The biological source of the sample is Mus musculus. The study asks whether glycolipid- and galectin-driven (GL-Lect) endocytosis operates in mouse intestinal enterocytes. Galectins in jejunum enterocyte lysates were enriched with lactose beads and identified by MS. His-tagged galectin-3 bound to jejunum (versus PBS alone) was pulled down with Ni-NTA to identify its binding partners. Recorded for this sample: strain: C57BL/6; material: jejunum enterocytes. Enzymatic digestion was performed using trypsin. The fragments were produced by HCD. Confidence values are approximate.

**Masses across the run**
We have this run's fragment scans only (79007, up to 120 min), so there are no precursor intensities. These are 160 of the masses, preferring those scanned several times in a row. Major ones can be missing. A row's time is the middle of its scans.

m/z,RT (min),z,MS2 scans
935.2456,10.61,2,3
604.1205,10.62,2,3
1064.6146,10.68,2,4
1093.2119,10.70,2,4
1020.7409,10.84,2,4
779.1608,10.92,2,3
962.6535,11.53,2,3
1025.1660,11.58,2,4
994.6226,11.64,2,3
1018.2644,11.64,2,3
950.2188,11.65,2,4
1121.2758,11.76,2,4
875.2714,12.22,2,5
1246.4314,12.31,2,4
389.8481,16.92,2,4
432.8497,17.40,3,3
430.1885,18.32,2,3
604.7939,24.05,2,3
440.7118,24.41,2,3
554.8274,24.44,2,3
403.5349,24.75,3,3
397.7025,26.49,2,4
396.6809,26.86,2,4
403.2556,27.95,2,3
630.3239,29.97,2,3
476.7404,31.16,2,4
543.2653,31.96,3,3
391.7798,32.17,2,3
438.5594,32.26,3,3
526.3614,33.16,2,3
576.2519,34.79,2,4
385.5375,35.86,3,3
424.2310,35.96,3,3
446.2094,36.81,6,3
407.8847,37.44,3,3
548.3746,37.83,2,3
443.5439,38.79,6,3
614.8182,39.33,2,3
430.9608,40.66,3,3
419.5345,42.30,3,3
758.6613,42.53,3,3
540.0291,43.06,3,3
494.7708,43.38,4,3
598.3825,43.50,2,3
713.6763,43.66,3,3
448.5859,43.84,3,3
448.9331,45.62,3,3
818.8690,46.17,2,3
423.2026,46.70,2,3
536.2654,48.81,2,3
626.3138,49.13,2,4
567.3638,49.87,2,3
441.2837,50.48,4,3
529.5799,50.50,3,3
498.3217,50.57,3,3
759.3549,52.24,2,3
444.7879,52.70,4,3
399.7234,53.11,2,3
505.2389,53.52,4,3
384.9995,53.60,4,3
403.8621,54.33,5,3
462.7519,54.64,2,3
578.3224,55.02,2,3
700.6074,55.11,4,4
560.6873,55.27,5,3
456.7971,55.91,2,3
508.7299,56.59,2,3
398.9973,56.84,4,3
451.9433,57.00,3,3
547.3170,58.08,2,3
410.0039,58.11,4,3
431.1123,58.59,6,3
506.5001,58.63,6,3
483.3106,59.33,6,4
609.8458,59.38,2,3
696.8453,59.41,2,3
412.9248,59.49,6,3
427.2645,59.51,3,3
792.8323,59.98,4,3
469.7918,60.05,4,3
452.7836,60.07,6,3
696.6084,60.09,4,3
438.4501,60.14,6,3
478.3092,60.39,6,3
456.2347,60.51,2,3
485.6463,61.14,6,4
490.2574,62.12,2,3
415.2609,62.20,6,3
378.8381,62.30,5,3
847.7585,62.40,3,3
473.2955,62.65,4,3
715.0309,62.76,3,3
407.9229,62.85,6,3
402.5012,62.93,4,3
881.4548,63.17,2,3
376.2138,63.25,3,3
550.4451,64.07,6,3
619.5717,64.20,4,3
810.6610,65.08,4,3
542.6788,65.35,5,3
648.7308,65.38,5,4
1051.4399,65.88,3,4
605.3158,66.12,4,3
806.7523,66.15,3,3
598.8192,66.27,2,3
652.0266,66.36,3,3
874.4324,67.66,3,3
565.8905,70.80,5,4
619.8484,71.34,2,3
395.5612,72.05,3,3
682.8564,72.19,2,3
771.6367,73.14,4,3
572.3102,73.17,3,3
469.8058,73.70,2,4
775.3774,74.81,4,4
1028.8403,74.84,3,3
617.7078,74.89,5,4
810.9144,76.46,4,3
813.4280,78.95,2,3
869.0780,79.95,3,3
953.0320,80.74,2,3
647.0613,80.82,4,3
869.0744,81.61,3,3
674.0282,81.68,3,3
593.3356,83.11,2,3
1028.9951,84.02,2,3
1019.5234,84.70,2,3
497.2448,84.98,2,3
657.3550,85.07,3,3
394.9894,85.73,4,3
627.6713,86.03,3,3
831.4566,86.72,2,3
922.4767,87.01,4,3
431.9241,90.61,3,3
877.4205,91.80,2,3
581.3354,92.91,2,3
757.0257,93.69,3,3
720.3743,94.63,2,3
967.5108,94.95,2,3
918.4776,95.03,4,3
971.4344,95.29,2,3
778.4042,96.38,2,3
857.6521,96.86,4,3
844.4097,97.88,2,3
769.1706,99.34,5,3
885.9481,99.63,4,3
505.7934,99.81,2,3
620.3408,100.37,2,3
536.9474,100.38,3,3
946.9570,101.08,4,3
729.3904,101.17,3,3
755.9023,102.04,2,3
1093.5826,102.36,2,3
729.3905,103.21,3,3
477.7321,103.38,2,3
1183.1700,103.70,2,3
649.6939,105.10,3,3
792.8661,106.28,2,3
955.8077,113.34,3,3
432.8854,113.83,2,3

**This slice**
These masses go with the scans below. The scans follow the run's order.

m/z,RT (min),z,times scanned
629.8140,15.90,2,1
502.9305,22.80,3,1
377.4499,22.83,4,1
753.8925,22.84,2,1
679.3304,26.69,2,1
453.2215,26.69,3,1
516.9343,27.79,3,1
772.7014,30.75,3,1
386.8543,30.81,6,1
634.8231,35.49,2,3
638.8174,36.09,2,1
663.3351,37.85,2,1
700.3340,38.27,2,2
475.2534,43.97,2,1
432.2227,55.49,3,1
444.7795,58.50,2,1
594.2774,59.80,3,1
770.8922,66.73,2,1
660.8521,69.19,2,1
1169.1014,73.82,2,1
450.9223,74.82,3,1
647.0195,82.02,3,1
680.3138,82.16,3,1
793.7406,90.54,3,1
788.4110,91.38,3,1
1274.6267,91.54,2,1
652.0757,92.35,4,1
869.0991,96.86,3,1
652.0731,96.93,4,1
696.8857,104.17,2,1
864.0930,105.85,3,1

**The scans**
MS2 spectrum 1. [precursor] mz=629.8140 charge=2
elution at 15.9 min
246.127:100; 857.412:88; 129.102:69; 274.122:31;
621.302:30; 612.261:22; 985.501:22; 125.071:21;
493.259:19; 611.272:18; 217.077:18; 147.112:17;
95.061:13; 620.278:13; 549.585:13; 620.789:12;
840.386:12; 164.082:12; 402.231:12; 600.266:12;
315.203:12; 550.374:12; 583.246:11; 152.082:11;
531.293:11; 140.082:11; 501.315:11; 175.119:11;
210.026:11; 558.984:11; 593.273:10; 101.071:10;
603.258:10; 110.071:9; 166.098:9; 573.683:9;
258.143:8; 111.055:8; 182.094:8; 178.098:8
Peptide call: C(cam)IKPNDQQQK
Estimated probability: 90%
Other contenders: none
Matched peaks:
  101.071 imm. Q
  129.102 y1-H2O
  147.112 y1
  246.127 a2
  258.143 y2-NH3
  274.122 b2
  493.259 y8^2+
  531.293 y4
  583.246 int. PNDQQ
  621.302 prec-NH3^2+
  840.386 y7-NH3
  857.412 y7
  985.501 y8

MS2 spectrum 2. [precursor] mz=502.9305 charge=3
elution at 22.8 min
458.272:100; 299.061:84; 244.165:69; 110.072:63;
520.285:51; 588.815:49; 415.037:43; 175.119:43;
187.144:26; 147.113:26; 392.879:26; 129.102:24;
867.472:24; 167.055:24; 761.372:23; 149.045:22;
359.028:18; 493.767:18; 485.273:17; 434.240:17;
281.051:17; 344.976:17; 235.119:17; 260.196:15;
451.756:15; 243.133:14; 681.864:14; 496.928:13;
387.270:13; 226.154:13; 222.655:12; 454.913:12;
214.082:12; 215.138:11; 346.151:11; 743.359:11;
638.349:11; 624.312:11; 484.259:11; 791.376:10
Peptide call: GSSVHHLSEELRR
Estimated probability: 99%
Other contenders: none
Matched peaks:
  110.072 imm. H
  175.119 y1
  214.082 b3-H2O
  222.655 y3^2+
  451.756 y7^2+
  454.913 y11^3+
  496.928 prec-H2O^3+
  520.285 y8^2+
  588.815 y9^2+
  638.349 y10^2+
  681.864 y11^2+

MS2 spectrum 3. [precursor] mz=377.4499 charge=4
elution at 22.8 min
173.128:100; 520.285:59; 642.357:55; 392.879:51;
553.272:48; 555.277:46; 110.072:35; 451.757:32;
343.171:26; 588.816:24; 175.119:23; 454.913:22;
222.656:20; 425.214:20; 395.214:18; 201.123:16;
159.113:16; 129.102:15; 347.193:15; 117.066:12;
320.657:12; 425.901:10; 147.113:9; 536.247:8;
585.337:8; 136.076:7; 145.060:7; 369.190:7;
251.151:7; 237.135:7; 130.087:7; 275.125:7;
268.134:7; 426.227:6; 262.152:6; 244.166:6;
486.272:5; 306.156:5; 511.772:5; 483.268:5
The same neutral mass as scan 2, at another charge and at about the same time. Shared peaks include scan 2's y1, y3^2+, y7^2+, y8^2+, y9^2+ and y11^3+.
Peptide call: GSSVHHLSEELRR
Estimated probability: 99%
Other contenders: none
Matched peaks:
  110.072 imm. H
  117.066 a2
  145.060 b2
  173.128 int. LS-CO
  175.119 y1
  201.123 int. LS
  222.656 y3^2+
  237.135 int. VH
  251.151 int. HL
  275.125 int. HH
  347.193 y8^3+
  392.879 y9^3+
  395.214 y6^2+
  425.901 y10^3+
  451.757 y7^2+
  454.913 y11^3+
  511.772 y8-NH3^2+
  520.285 y8^2+
  588.816 y9^2+

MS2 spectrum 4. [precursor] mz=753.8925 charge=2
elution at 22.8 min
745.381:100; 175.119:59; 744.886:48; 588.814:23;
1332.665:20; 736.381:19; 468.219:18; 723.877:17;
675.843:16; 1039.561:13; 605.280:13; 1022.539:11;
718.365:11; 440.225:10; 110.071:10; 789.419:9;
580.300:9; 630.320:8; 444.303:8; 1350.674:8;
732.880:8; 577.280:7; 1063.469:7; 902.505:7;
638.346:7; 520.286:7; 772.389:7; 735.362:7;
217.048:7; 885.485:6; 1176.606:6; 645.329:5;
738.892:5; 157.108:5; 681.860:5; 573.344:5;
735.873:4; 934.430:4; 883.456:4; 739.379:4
Same neutral mass as scan 3, at another charge and at about the same time. Shared peaks include scan 3's y1, y8^2+ and y9^2+.
Peptide call: GSSVHHLSEELRR
Estimated probability: 99%
Other contenders: none
Matched peaks:
  110.071 imm. H
  157.108 y1-H2O
  175.119 y1
  440.225 a5
  444.303 y3
  468.219 b5
  520.286 y8^2+
  573.344 y4
  577.280 a6
  580.300 y9-NH3^2+
  588.814 y9^2+
  605.280 b6
  638.346 y10^2+
  681.860 y11^2+
  718.365 b7
  744.886 prec-H2O^2+
  745.381 prec-NH3^2+
  772.389 y6-NH3
  789.419 y6
  885.485 y7-NH3
  902.505 y7
  934.430 b9
  1022.539 y8-NH3
  1039.561 y8
  1063.469 b10
  1176.606 y9
  1332.665 b12

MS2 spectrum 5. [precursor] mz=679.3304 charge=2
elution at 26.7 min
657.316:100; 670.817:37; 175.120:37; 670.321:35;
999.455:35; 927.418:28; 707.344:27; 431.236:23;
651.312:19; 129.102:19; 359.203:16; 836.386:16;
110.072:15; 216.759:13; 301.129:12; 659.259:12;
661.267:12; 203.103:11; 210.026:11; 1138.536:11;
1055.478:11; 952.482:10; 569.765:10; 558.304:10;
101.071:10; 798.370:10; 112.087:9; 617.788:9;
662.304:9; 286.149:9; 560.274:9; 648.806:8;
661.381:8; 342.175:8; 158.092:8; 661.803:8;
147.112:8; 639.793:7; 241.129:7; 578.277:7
Peptide call: TTRYEFEQQR
Estimated probability: 99%
Other contenders: none
Matched peaks:
  101.071 imm. Q
  112.087 imm. R-NH3
  158.092 y1-NH3
  175.120 y1
  203.103 b2
  286.149 y2-NH3
  342.175 b3-NH3
  359.203 b3
  431.236 y3
  560.274 y4
  569.765 y8-NH3^2+
  578.277 y8^2+
  651.312 b5
  670.321 prec-H2O^2+
  670.817 prec-NH3^2+
  707.344 y5
  798.370 b6
  836.386 y6
  927.418 b7
  999.455 y7
  1055.478 b8
  1138.536 y8-NH3

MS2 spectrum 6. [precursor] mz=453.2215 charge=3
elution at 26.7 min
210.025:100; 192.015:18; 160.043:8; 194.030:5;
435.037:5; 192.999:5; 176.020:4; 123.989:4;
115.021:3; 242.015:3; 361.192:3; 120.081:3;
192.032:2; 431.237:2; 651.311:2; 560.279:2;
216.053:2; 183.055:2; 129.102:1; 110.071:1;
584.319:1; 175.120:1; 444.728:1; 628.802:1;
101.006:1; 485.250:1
The same neutral mass as scan 5, at another charge and at about the same time. Recurring here: scan 5's b5, y1, y3 and y4.
Peptide call: TTRYEFEQQR
Estimated probability: 90%
Other contenders: none
Matched peaks:
  120.081 imm. F
  175.120 y1
  431.237 y3
  560.279 y4
  628.802 y9^2+
  651.311 b5

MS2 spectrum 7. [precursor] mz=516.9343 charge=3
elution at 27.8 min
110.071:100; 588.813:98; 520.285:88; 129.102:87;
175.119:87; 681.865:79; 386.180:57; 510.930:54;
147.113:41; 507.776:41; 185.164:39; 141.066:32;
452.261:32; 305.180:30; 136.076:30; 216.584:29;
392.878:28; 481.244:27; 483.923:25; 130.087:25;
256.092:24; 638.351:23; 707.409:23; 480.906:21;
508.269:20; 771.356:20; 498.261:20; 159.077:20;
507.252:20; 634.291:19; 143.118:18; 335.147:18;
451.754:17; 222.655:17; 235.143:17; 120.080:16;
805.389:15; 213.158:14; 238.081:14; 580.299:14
Compared with scan 3, the neutral mass is about 42.01 Da heavier. Recurring here: that scan's y1, y3^2+, y7^2+, y8^2+ and y9^2+.
Peptide call: (ac)-GSSVHHLSEELRR
Estimated probability: 85%
Other contenders: none
Matched peaks:
  110.071 imm. H
  159.077 a2
  175.119 y1
  222.655 y3^2+
  256.092 b3-H2O
  451.754 y7^2+
  483.923 y12^3+
  510.930 prec-H2O^3+
  520.285 y8^2+
  580.299 y9-NH3^2+
  588.813 y9^2+
  638.351 y10^2+
  681.865 y11^2+

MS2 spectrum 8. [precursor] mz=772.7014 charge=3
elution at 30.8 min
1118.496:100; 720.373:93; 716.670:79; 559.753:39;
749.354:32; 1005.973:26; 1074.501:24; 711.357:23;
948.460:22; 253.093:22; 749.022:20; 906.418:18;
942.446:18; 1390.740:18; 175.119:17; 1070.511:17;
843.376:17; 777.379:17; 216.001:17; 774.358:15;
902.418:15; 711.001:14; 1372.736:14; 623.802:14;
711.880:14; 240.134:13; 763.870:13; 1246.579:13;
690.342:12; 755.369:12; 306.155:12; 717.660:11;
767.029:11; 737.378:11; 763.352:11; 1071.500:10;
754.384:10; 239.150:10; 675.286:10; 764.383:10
Peptide call: APHDFQFVQKPDESGPHSHR
Estimated probability: 99%
Other contenders: none
Matched peaks:
  175.119 y1
  253.093 int. HD
  306.155 b3
  559.753 y10^2+
  623.802 y11^2+
  690.342 y6
  716.670 y18^3+
  749.022 y19^3+
  749.354 y19^3+ isotope
  767.029 prec-NH3^3+
  777.379 y7
  843.376 b7
  906.418 y8
  942.446 b8
  948.460 y16^2+
  1005.973 y17^2+
  1070.511 b9
  1071.500 b19^2+
  1074.501 y18^2+
  1118.496 y10
  1246.579 y11

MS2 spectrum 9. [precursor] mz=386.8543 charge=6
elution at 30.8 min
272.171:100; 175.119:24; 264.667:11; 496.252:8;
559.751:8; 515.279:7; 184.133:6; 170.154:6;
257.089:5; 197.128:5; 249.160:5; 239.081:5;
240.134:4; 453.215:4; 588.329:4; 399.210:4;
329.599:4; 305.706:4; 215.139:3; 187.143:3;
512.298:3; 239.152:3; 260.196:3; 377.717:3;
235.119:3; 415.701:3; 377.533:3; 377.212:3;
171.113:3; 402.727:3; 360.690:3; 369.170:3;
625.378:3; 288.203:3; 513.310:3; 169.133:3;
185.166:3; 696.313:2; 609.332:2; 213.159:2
Peptide call: APHDFQFVQKPDESGPHSHR
Estimated probability: 60%
Other contenders: none
Matched peaks:
  175.119 y1
  399.210 y3
  559.751 y10^2+
  696.313 b6

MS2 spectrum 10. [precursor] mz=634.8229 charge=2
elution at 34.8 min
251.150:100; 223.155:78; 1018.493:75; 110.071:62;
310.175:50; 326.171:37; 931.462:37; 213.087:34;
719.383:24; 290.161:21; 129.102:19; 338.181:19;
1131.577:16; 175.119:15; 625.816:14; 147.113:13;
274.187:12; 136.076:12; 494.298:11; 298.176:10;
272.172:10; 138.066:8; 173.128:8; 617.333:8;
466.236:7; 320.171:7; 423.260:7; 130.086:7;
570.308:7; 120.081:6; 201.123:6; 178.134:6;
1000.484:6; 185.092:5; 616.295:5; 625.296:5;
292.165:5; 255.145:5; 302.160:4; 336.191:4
Peptide call: HLSPDGQYVPR
Estimated probability: 99%
Other contenders: none
Matched peaks:
  110.071 imm. H
  136.076 imm. Y
  173.128 int. LS-CO
  175.119 y1
  185.092 int. SP
  201.123 int. LS
  213.087 int. PD
  223.155 a2
  251.150 b2
  255.145 y2-NH3
  272.172 y2
  298.176 int. LSP
  320.171 b3-H2O
  338.181 b3
  466.236 y8^2+
  625.816 prec-H2O^2+
  719.383 y6
  931.462 y8
  1000.484 y9-H2O
  1018.493 y9
  1131.577 y10

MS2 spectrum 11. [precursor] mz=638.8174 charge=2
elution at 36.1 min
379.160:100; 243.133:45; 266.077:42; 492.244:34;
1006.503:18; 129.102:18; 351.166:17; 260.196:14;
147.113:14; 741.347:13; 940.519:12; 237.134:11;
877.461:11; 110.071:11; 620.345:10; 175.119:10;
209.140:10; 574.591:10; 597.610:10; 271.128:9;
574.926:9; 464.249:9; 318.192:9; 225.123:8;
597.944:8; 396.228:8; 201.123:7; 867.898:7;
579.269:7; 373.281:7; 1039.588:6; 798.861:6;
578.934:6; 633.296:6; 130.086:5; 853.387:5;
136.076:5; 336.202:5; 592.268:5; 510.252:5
Peptide call: (ac)-DIEDESTGLKK
Estimated probability: 35%
Other contenders: none
Matched peaks:
  129.102 y1-H2O
  130.086 y1-NH3
  147.113 y1
  243.133 a2
  271.128 b2
  877.461 y8
  1006.503 y9

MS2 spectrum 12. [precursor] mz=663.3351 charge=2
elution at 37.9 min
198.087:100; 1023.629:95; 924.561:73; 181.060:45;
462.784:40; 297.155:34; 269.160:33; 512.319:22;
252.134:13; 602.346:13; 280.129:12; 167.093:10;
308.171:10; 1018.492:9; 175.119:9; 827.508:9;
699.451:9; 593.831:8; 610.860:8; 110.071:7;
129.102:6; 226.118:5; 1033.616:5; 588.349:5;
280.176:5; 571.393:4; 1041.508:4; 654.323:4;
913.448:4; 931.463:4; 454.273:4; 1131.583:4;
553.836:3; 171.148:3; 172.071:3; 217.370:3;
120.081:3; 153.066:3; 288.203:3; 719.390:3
Peptide call: (cam)-HLSPDGQYVPR
Estimated probability: 20%
Other contenders: H(cam)LSPDGQYVPR - 20%
Matched peaks, assuming the first:
  110.071 imm. H
  167.093 a1
  175.119 y1
  280.176 a2
  308.171 b2
  654.323 prec-H2O^2+
  719.390 y6
  913.448 y8-H2O
  931.463 y8
  1018.492 y9
  1131.583 y10

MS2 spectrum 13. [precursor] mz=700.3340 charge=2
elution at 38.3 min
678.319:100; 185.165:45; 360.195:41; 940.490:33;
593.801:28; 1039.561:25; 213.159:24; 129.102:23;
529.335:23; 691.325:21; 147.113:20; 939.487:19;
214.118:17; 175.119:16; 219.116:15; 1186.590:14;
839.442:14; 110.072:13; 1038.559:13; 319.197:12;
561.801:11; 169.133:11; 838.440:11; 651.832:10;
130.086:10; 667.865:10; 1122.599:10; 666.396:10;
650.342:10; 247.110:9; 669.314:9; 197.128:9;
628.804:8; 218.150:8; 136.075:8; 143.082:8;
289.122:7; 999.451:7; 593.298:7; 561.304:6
Peptide call: (ac)-TTRYEFEQQR
Estimated probability: 35%
Other contenders: none
Matched peaks:
  136.075 imm. Y
  175.119 y1
  628.804 y9^2+
  691.325 prec-H2O^2+
  999.451 y7

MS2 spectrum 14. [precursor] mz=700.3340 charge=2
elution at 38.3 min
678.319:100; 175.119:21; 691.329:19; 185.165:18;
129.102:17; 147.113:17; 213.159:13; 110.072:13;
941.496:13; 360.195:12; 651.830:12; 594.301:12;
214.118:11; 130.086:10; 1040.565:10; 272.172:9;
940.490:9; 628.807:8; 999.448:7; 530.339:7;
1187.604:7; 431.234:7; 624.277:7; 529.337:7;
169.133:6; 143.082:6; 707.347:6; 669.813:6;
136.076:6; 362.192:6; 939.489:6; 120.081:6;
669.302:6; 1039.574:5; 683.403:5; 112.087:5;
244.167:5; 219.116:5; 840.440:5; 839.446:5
Compared with scan 5, this peptide measures about 42.01 Da heavier. The peaks in common include that scan's y1, y3, y5 and y7.
Peptide call: (ac)-TTRYEFEQQR
Estimated probability: 70%
Other contenders: none
Matched peaks:
  112.087 imm. R-NH3
  120.081 imm. F
  136.076 imm. Y
  175.119 y1
  431.234 y3
  628.807 y9^2+
  691.329 prec-H2O^2+
  707.347 y5
  999.448 y7

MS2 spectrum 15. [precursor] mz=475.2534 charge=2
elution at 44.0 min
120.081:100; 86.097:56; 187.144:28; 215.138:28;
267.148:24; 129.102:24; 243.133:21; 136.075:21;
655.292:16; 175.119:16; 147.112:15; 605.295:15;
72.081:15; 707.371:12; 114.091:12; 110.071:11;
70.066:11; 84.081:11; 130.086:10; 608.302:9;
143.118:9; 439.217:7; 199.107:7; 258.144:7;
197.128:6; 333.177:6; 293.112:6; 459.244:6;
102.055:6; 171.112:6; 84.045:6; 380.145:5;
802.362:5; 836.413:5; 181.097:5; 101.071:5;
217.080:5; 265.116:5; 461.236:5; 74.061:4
Peptide call: LEVFQGEK
Estimated probability: 99%
Other contenders: none
Matched peaks:
  72.081 imm. V
  84.045 imm. E-H2O
  84.081 imm. K-NH3
  86.097 imm. L/I
  101.071 imm. Q
  102.055 imm. E
  120.081 imm. F
  129.102 y1-H2O
  130.086 y1-NH3
  147.112 y1
  215.138 a2
  243.133 b2
  258.144 y2-H2O
  333.177 y3
  461.236 y4
  608.302 y5
  707.371 y6
  836.413 y7

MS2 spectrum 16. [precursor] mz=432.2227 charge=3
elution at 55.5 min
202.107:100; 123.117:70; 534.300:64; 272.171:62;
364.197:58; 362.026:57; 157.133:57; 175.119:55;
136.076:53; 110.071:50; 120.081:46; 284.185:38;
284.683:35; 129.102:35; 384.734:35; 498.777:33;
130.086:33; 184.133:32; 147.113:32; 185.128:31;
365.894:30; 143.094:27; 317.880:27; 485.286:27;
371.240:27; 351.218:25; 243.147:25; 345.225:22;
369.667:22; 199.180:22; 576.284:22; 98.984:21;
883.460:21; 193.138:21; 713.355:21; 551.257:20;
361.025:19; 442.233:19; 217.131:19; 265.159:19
Compared with scan 10, this peptide measures about 26.02 Da heavier. The peaks in common include scan 10's y1 and y2. Moved by the same mass: that scan's b3 to 364.197.
Peptide call: (+26)-HLSPDGQYVPR
Estimated probability: 85%
Other contenders: none
Matched peaks:
  110.071 imm. H
  136.076 imm. Y
  175.119 y1
  272.171 y2
  364.197 b3
  371.240 y3
  534.300 y4

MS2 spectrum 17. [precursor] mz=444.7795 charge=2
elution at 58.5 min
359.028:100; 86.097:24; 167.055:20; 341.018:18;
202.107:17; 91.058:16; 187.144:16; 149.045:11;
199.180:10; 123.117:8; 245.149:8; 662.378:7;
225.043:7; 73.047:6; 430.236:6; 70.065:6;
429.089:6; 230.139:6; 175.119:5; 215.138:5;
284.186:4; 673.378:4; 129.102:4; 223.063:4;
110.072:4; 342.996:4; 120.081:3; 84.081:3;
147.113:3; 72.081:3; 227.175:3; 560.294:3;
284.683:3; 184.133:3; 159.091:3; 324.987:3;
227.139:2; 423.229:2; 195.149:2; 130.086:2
Peptide call: ILSSLSLR
Estimated probability: 90%
Other contenders: none
Matched peaks:
  86.097 imm. L/I
  175.119 y1
  199.180 a2
  227.175 b2
  662.378 y6

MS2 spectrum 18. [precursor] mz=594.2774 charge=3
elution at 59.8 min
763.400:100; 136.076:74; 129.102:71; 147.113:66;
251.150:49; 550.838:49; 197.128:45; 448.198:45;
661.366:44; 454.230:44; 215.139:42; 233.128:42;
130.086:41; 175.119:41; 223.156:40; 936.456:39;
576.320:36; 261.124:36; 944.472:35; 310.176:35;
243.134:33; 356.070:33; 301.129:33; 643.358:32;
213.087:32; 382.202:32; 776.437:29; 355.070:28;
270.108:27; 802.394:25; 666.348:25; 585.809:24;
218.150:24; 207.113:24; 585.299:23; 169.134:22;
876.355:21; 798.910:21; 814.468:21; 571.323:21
Peptide call: M(ox)APYQGPDAAPGALDYK
Estimated probability: 90%
Other contenders: none
Matched peaks:
  129.102 y1-H2O
  130.086 y1-NH3
  136.076 imm. Y
  147.113 y1
  270.108 int. GPD
  310.176 y2
  382.202 y7^2+
  454.230 int. PGALD
  666.348 y6
  763.400 y7
  876.355 b8

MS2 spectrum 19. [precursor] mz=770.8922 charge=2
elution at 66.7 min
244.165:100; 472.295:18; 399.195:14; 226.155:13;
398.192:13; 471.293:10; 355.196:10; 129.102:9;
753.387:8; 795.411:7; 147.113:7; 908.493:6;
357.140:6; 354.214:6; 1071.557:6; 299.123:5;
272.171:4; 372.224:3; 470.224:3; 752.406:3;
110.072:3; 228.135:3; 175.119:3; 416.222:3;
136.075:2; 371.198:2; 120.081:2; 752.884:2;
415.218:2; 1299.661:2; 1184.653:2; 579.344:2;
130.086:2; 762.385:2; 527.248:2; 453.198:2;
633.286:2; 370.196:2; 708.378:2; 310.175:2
Peptide call: (ac)-QADLYISEGLHPR
Estimated probability: 90%
Other contenders: none
Matched peaks:
  110.072 imm. H
  136.075 imm. Y
  175.119 y1
  272.171 y2
  357.140 b3
  453.198 b4-NH3
  470.224 b4
  633.286 b5
  708.378 y6
  762.385 prec-NH3^2+
  795.411 y7
  908.493 y8
  1071.557 y9
  1299.661 y11

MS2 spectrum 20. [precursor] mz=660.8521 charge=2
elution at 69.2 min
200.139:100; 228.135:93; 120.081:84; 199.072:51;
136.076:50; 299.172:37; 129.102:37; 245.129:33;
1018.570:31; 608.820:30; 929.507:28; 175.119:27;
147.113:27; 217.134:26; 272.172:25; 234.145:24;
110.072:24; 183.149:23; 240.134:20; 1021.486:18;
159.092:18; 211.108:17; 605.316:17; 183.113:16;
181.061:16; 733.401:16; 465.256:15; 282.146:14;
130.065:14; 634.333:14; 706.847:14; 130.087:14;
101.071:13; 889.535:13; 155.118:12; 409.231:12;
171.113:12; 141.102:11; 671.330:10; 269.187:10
Peptide call: FPFPAASTNLQK
Estimated probability: 90%
Other contenders: none
Matched peaks:
  101.071 imm. Q
  120.081 imm. F
  129.102 y1-H2O
  130.087 y1-NH3
  147.113 y1
  217.134 a2
  240.134 int. PAA
  245.129 b2
  465.256 y9^2+
  929.507 y9

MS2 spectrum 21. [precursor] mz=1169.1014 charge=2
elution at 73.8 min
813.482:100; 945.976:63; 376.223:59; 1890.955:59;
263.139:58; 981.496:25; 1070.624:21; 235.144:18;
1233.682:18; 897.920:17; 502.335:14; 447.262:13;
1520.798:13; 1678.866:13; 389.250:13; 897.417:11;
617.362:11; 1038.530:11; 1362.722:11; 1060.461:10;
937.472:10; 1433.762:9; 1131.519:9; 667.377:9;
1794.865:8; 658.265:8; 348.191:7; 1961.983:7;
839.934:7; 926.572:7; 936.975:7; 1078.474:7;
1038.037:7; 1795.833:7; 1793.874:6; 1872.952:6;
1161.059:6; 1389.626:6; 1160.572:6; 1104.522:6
Peptide call: VYLAPDGTSAEYGSIPVDINKK
Estimated probability: 99%
Other contenders: none
Matched peaks:
  235.144 a2
  263.139 b2
  348.191 int. YLA
  376.223 b3
  389.250 y3
  447.262 b4
  502.335 y4
  617.362 y5
  667.377 int. PVDINK
  813.482 y7
  839.934 y16^2+
  926.572 y8
  936.975 y18-H2O^2+
  937.472 y18-NH3^2+
  945.976 y18^2+
  981.496 y19^2+
  1038.037 y20^2+
  1070.624 y10
  1104.522 b11
  1233.682 y11
  1362.722 y12
  1433.762 y13
  1520.798 y14
  1678.866 y16
  1890.955 y18
  1961.983 y19

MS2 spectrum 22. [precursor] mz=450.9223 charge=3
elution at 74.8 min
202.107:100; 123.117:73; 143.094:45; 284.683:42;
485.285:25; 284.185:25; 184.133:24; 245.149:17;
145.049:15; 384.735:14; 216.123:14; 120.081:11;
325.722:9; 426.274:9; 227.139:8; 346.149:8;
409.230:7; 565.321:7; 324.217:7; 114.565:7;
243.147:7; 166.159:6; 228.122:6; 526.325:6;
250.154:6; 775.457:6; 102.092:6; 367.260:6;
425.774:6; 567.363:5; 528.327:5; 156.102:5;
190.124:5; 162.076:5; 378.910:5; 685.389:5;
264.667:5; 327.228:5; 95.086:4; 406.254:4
Peptide call: FSDLIPIGVPHR
Estimated probability: 90%
Other contenders: none
Matched peaks:
  120.081 imm. F
  409.230 y3
  565.321 y5
  775.457 y7

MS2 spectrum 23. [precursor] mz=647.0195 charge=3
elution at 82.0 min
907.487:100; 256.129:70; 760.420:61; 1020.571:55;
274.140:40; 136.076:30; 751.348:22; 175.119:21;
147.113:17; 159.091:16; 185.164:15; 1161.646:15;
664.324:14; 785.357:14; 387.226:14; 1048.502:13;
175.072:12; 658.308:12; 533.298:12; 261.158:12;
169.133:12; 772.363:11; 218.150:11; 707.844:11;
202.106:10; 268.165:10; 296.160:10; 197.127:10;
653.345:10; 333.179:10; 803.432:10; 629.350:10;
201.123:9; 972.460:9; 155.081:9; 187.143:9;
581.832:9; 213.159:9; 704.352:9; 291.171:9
Peptide call: (ac)-IYSGTLTPQLAVHNINR
Estimated probability: 35%
Other contenders: MSRRSGVPARPLSSSPPR selected as M+1 - 5%
Matched peaks, assuming the first:
  136.076 imm. Y
  175.119 y1
  291.171 a2
  653.345 y5
  1161.646 y10

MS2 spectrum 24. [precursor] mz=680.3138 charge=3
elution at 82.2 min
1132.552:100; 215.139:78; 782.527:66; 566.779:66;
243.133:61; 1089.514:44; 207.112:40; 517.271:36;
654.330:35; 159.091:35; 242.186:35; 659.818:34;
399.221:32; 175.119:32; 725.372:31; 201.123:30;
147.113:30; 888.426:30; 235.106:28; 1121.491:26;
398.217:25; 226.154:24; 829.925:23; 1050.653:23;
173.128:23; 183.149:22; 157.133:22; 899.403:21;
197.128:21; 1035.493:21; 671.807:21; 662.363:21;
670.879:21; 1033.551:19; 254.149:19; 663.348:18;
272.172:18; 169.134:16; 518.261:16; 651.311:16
Peptide call: LESFEDWPFYAHGTSPR
Estimated probability: 99%
Other contenders: none
Matched peaks:
  159.091 imm. W
  175.119 y1
  207.112 int. SF-CO
  215.139 a2
  235.106 int. SF
  243.133 b2
  272.172 y2
  517.271 y5
  518.261 y9^2+
  566.779 y10^2+
  651.311 y11-NH3^2+
  654.330 y6
  659.818 y11^2+
  725.372 y7
  888.426 y8
  1035.493 y9
  1132.552 y10

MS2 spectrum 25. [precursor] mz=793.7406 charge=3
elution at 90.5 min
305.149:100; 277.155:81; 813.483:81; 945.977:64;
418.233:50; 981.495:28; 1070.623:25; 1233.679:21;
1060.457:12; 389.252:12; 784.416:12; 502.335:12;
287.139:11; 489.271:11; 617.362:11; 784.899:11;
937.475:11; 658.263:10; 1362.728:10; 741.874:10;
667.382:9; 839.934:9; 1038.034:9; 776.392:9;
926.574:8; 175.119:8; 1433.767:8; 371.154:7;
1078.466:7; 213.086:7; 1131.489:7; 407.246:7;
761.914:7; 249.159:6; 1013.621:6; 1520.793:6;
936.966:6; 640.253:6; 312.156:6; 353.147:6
Relative to scan 21, this peptide measures about 42.01 Da heavier. The peaks in common include that scan's y11, y12, y13, y14, y16^2+, y18^2+, y19^2+ and y20^2+. Moved by the same mass: scan 21's b2 to 305.149, b3 to 418.233, b4 to 489.271.
Peptide call: (ac)-VYLAPDGTSAEYGSIPVDINKK
Estimated probability: 85%
Other contenders: none
Matched peaks:
  213.086 int. PD
  277.155 a2
  287.139 b2-H2O
  305.149 b2
  312.156 int. PVD
  371.154 int. PDGT
  389.252 y3
  407.246 y7^2+
  418.233 b3
  489.271 b4
  502.335 y4
  617.362 y5
  667.382 int. PVDINK
  813.483 y7
  839.934 y16^2+
  926.574 y8
  936.966 y18-H2O^2+
  937.475 y18-H2O^2+ isotope
  945.977 y18^2+
  981.495 y19^2+
  1038.034 y20^2+
  1070.623 y10
  1233.679 y11
  1362.728 y12
  1433.767 y13
  1520.793 y14

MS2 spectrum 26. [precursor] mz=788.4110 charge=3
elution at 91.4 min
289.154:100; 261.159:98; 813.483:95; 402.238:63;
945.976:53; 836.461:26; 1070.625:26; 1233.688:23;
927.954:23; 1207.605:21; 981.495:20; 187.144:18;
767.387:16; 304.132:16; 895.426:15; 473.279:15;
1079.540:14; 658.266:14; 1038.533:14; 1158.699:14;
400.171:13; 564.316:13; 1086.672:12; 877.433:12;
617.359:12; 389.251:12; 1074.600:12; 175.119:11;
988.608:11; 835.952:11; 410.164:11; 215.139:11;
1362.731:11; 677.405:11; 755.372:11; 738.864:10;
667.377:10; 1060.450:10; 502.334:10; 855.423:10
Peptide call: (+26)-VYLAPDGTSAEYGSIPVDINKK
Estimated probability: 40%
Other contenders: none
Matched peaks:
  261.159 a2
  289.154 b2
  389.251 y3
  402.238 b3
  473.279 b4
  502.334 y4
  617.359 y5
  667.377 int. PVDINK
  813.483 y7
  945.976 y18^2+
  981.495 y19^2+
  1070.625 y10
  1233.688 y11
  1362.731 y12

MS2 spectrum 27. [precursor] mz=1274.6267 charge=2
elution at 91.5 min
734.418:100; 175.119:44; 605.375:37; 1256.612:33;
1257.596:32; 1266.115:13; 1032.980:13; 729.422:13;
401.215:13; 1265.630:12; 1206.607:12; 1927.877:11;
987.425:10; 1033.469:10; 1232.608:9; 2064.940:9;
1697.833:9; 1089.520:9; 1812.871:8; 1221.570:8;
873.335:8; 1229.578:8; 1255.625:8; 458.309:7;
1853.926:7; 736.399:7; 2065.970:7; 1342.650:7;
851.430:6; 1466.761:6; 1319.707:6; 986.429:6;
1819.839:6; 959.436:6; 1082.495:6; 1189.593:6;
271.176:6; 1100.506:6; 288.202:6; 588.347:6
Peptide call: VASILHDDC(cam)AFLSAFGDLSKPER
Estimated probability: 99%
Other contenders: none
Matched peaks:
  175.119 y1
  401.215 y3
  729.422 y6
  736.399 b7
  851.430 b8
  1032.980 y18^2+
  1082.495 b10
  1089.520 y19^2+
  1189.593 y21^2+
  1206.607 y11
  1229.578 b11
  1265.630 prec-H2O^2+
  1266.115 prec-NH3^2+
  1319.707 y12
  1342.650 b12
  1466.761 y13
  1697.833 y15
  1812.871 y16
  1819.839 b17
  1927.877 y17
  2064.940 y18

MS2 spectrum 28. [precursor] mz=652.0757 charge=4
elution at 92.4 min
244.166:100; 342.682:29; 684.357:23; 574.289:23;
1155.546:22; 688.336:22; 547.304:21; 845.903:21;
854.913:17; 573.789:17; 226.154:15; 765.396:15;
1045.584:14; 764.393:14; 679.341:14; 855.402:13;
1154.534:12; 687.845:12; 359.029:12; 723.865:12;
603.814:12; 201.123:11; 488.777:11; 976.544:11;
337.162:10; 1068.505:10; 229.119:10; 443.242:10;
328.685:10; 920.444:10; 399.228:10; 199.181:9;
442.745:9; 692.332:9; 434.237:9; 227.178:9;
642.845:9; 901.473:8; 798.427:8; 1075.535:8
Peptide call: (cam)-VASILHDDC(cam)AFLSAFGDLSKPER
Estimated probability: 20%
Other contenders: VASILH(cam)DDC(cam)AFLSAFGDLSKPER - 5%; VASILHDD(cam)C(cam)AFLSAFGDLSKPER - 5%; VASILHD(cam)DC(cam)AFLSAFGDLSKPER - 5%
Matched peaks, assuming the first:
  603.814 y11^2+
  901.473 y8

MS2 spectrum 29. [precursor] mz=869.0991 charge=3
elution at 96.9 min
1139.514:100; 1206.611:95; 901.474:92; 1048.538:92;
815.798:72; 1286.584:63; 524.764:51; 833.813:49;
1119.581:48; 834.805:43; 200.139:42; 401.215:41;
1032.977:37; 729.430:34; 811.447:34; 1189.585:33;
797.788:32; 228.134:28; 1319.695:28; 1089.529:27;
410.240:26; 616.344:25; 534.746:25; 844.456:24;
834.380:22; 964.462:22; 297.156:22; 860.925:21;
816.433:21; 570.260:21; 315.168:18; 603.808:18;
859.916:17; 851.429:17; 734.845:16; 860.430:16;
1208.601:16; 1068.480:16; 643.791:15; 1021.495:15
Peptide call: (cam)-VASILHDDC(cam)AFLSAFGDLSKPER
Estimated probability: 25%
Other contenders: none
Matched peaks:
  200.139 a2
  228.134 b2
  297.156 b3-H2O
  315.168 b3
  401.215 y3
  410.240 b4-H2O
  534.746 b9^2+
  570.260 b10^2+
  603.808 y11^2+
  616.344 y5
  643.791 b11^2+
  729.430 y6
  734.845 b13-H2O^2+
  844.456 y7
  901.474 y8
  964.462 y17^2+
  1032.977 y18^2+
  1048.538 y9
  1068.480 b9
  1089.529 y19^2+
  1119.581 y10
  1139.514 b10
  1189.585 y21^2+
  1206.611 y11
  1286.584 b11
  1319.695 y12

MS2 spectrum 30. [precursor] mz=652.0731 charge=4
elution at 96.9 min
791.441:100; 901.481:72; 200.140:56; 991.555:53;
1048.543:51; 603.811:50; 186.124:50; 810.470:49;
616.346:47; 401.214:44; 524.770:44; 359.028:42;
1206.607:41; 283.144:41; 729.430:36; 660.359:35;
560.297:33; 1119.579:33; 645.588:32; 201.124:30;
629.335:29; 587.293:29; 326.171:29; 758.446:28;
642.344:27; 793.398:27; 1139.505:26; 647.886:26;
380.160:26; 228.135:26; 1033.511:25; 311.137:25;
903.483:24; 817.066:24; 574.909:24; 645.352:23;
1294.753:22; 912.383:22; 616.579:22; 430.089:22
Peptide call: (cam)-VASILHDDC(cam)AFLSAFGDLSKPER
Estimated probability: 40%
Other contenders: VASILH(cam)DDC(cam)AFLSAFGDLSKPER - 10%; VASILHDD(cam)C(cam)AFLSAFGDLSKPER - 10%; VASILHD(cam)DC(cam)AFLSAFGDLSKPER - 10%
Matched peaks, assuming the first:
  200.140 a2
  201.124 int. SI
  228.135 b2
  401.214 y3
  524.770 y9^2+
  560.297 y10^2+
  603.811 y11^2+
  616.346 y5
  660.359 y12^2+
  729.430 y6
  793.398 y21^3+
  817.066 y22^3+
  901.481 y8
  1048.543 y9
  1119.579 y10
  1139.505 b10
  1206.607 y11

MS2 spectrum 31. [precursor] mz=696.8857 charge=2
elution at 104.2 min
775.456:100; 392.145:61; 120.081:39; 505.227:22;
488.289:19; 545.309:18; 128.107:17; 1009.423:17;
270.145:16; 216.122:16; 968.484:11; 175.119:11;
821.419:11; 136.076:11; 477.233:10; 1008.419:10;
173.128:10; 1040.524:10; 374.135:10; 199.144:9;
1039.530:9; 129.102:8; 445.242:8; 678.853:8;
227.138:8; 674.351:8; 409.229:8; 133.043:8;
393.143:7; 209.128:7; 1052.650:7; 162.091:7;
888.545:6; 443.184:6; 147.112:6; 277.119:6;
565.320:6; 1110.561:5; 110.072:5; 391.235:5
Against scan 22, this peptide measures about 42.01 Da heavier. The peaks in common include scan 22's y3, y5 and y7.
Peptide call: (ac)-FSDLIPIGVPHR
Estimated probability: 85%
Other contenders: none
Matched peaks:
  110.072 imm. H
  120.081 imm. F
  162.091 a1
  175.119 y1
  277.119 b2
  374.135 b3-H2O
  392.145 b3
  409.229 y3
  477.233 a4
  505.227 b4
  565.320 y5
  775.456 y7
  888.545 y8

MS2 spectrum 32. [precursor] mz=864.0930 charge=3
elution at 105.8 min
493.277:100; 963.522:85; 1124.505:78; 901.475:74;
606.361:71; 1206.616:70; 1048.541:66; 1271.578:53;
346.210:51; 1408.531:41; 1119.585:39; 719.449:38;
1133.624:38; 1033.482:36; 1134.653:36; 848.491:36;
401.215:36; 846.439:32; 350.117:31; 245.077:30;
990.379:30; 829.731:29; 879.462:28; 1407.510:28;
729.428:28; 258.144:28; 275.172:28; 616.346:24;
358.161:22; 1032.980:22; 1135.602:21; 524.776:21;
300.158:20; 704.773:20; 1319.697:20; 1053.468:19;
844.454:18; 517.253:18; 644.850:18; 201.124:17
Relative to scan 27, the neutral mass is about 42.02 Da heavier. Recurring here: scan 27's y3, y6, y11, y12 and y18^2+. Shifted by that mass: scan 27's b10 to 1124.505, b11 to 1271.578.
Peptide call: (ac)-VASILHDDC(cam)AFLSAFGDLSKPER
Estimated probability: 55%
Other contenders: none
Matched peaks:
  300.158 b3
  401.215 y3
  524.776 y9^2+
  616.346 y5
  729.428 y6
  844.454 y7
  901.475 y8
  1032.980 y18^2+
  1033.482 y18^2+ isotope
  1048.541 y9
  1053.468 b9
  1119.585 y10
  1124.505 b10
  1206.616 y11
  1271.578 b11
  1319.697 y12

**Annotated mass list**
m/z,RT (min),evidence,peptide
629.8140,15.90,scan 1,C(cam)IKPNDQQQK
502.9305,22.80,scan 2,GSSVHHLSEELRR
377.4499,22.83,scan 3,GSSVHHLSEELRR
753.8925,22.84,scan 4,GSSVHHLSEELRR
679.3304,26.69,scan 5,TTRYEFEQQR
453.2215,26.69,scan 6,TTRYEFEQQR
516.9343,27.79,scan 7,(ac)-GSSVHHLSEELRR
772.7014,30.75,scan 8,APHDFQFVQKPDESGPHSHR
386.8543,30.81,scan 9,APHDFQFVQKPDESGPHSHR (uncertain)
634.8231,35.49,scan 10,HLSPDGQYVPR
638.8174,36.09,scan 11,(ac)-DIEDESTGLKK (only a guess)
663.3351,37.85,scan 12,(cam)-HLSPDGQYVPR (only a guess)
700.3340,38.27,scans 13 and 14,(ac)-TTRYEFEQQR (uncertain)
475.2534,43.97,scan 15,LEVFQGEK
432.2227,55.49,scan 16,(+26)-HLSPDGQYVPR
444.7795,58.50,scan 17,ILSSLSLR
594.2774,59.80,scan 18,M(ox)APYQGPDAAPGALDYK
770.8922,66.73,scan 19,(ac)-QADLYISEGLHPR
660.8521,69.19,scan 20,FPFPAASTNLQK
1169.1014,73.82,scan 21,VYLAPDGTSAEYGSIPVDINKK
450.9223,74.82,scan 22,FSDLIPIGVPHR
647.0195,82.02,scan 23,(ac)-IYSGTLTPQLAVHNINR (only a guess)
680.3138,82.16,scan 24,LESFEDWPFYAHGTSPR
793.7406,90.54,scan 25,(ac)-VYLAPDGTSAEYGSIPVDINKK
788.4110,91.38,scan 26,(+26)-VYLAPDGTSAEYGSIPVDINKK (only a guess)
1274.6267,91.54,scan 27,VASILHDDC(cam)AFLSAFGDLSKPER
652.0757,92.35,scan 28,(cam)-VASILHDDC(cam)AFLSAFGDLSKPER (only a guess)
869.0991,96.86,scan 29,(cam)-VASILHDDC(cam)AFLSAFGDLSKPER (only a guess)
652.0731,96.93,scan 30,(cam)-VASILHDDC(cam)AFLSAFGDLSKPER (only a guess)
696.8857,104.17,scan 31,(ac)-FSDLIPIGVPHR
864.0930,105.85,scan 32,(ac)-VASILHDDC(cam)AFLSAFGDLSKPER (uncertain)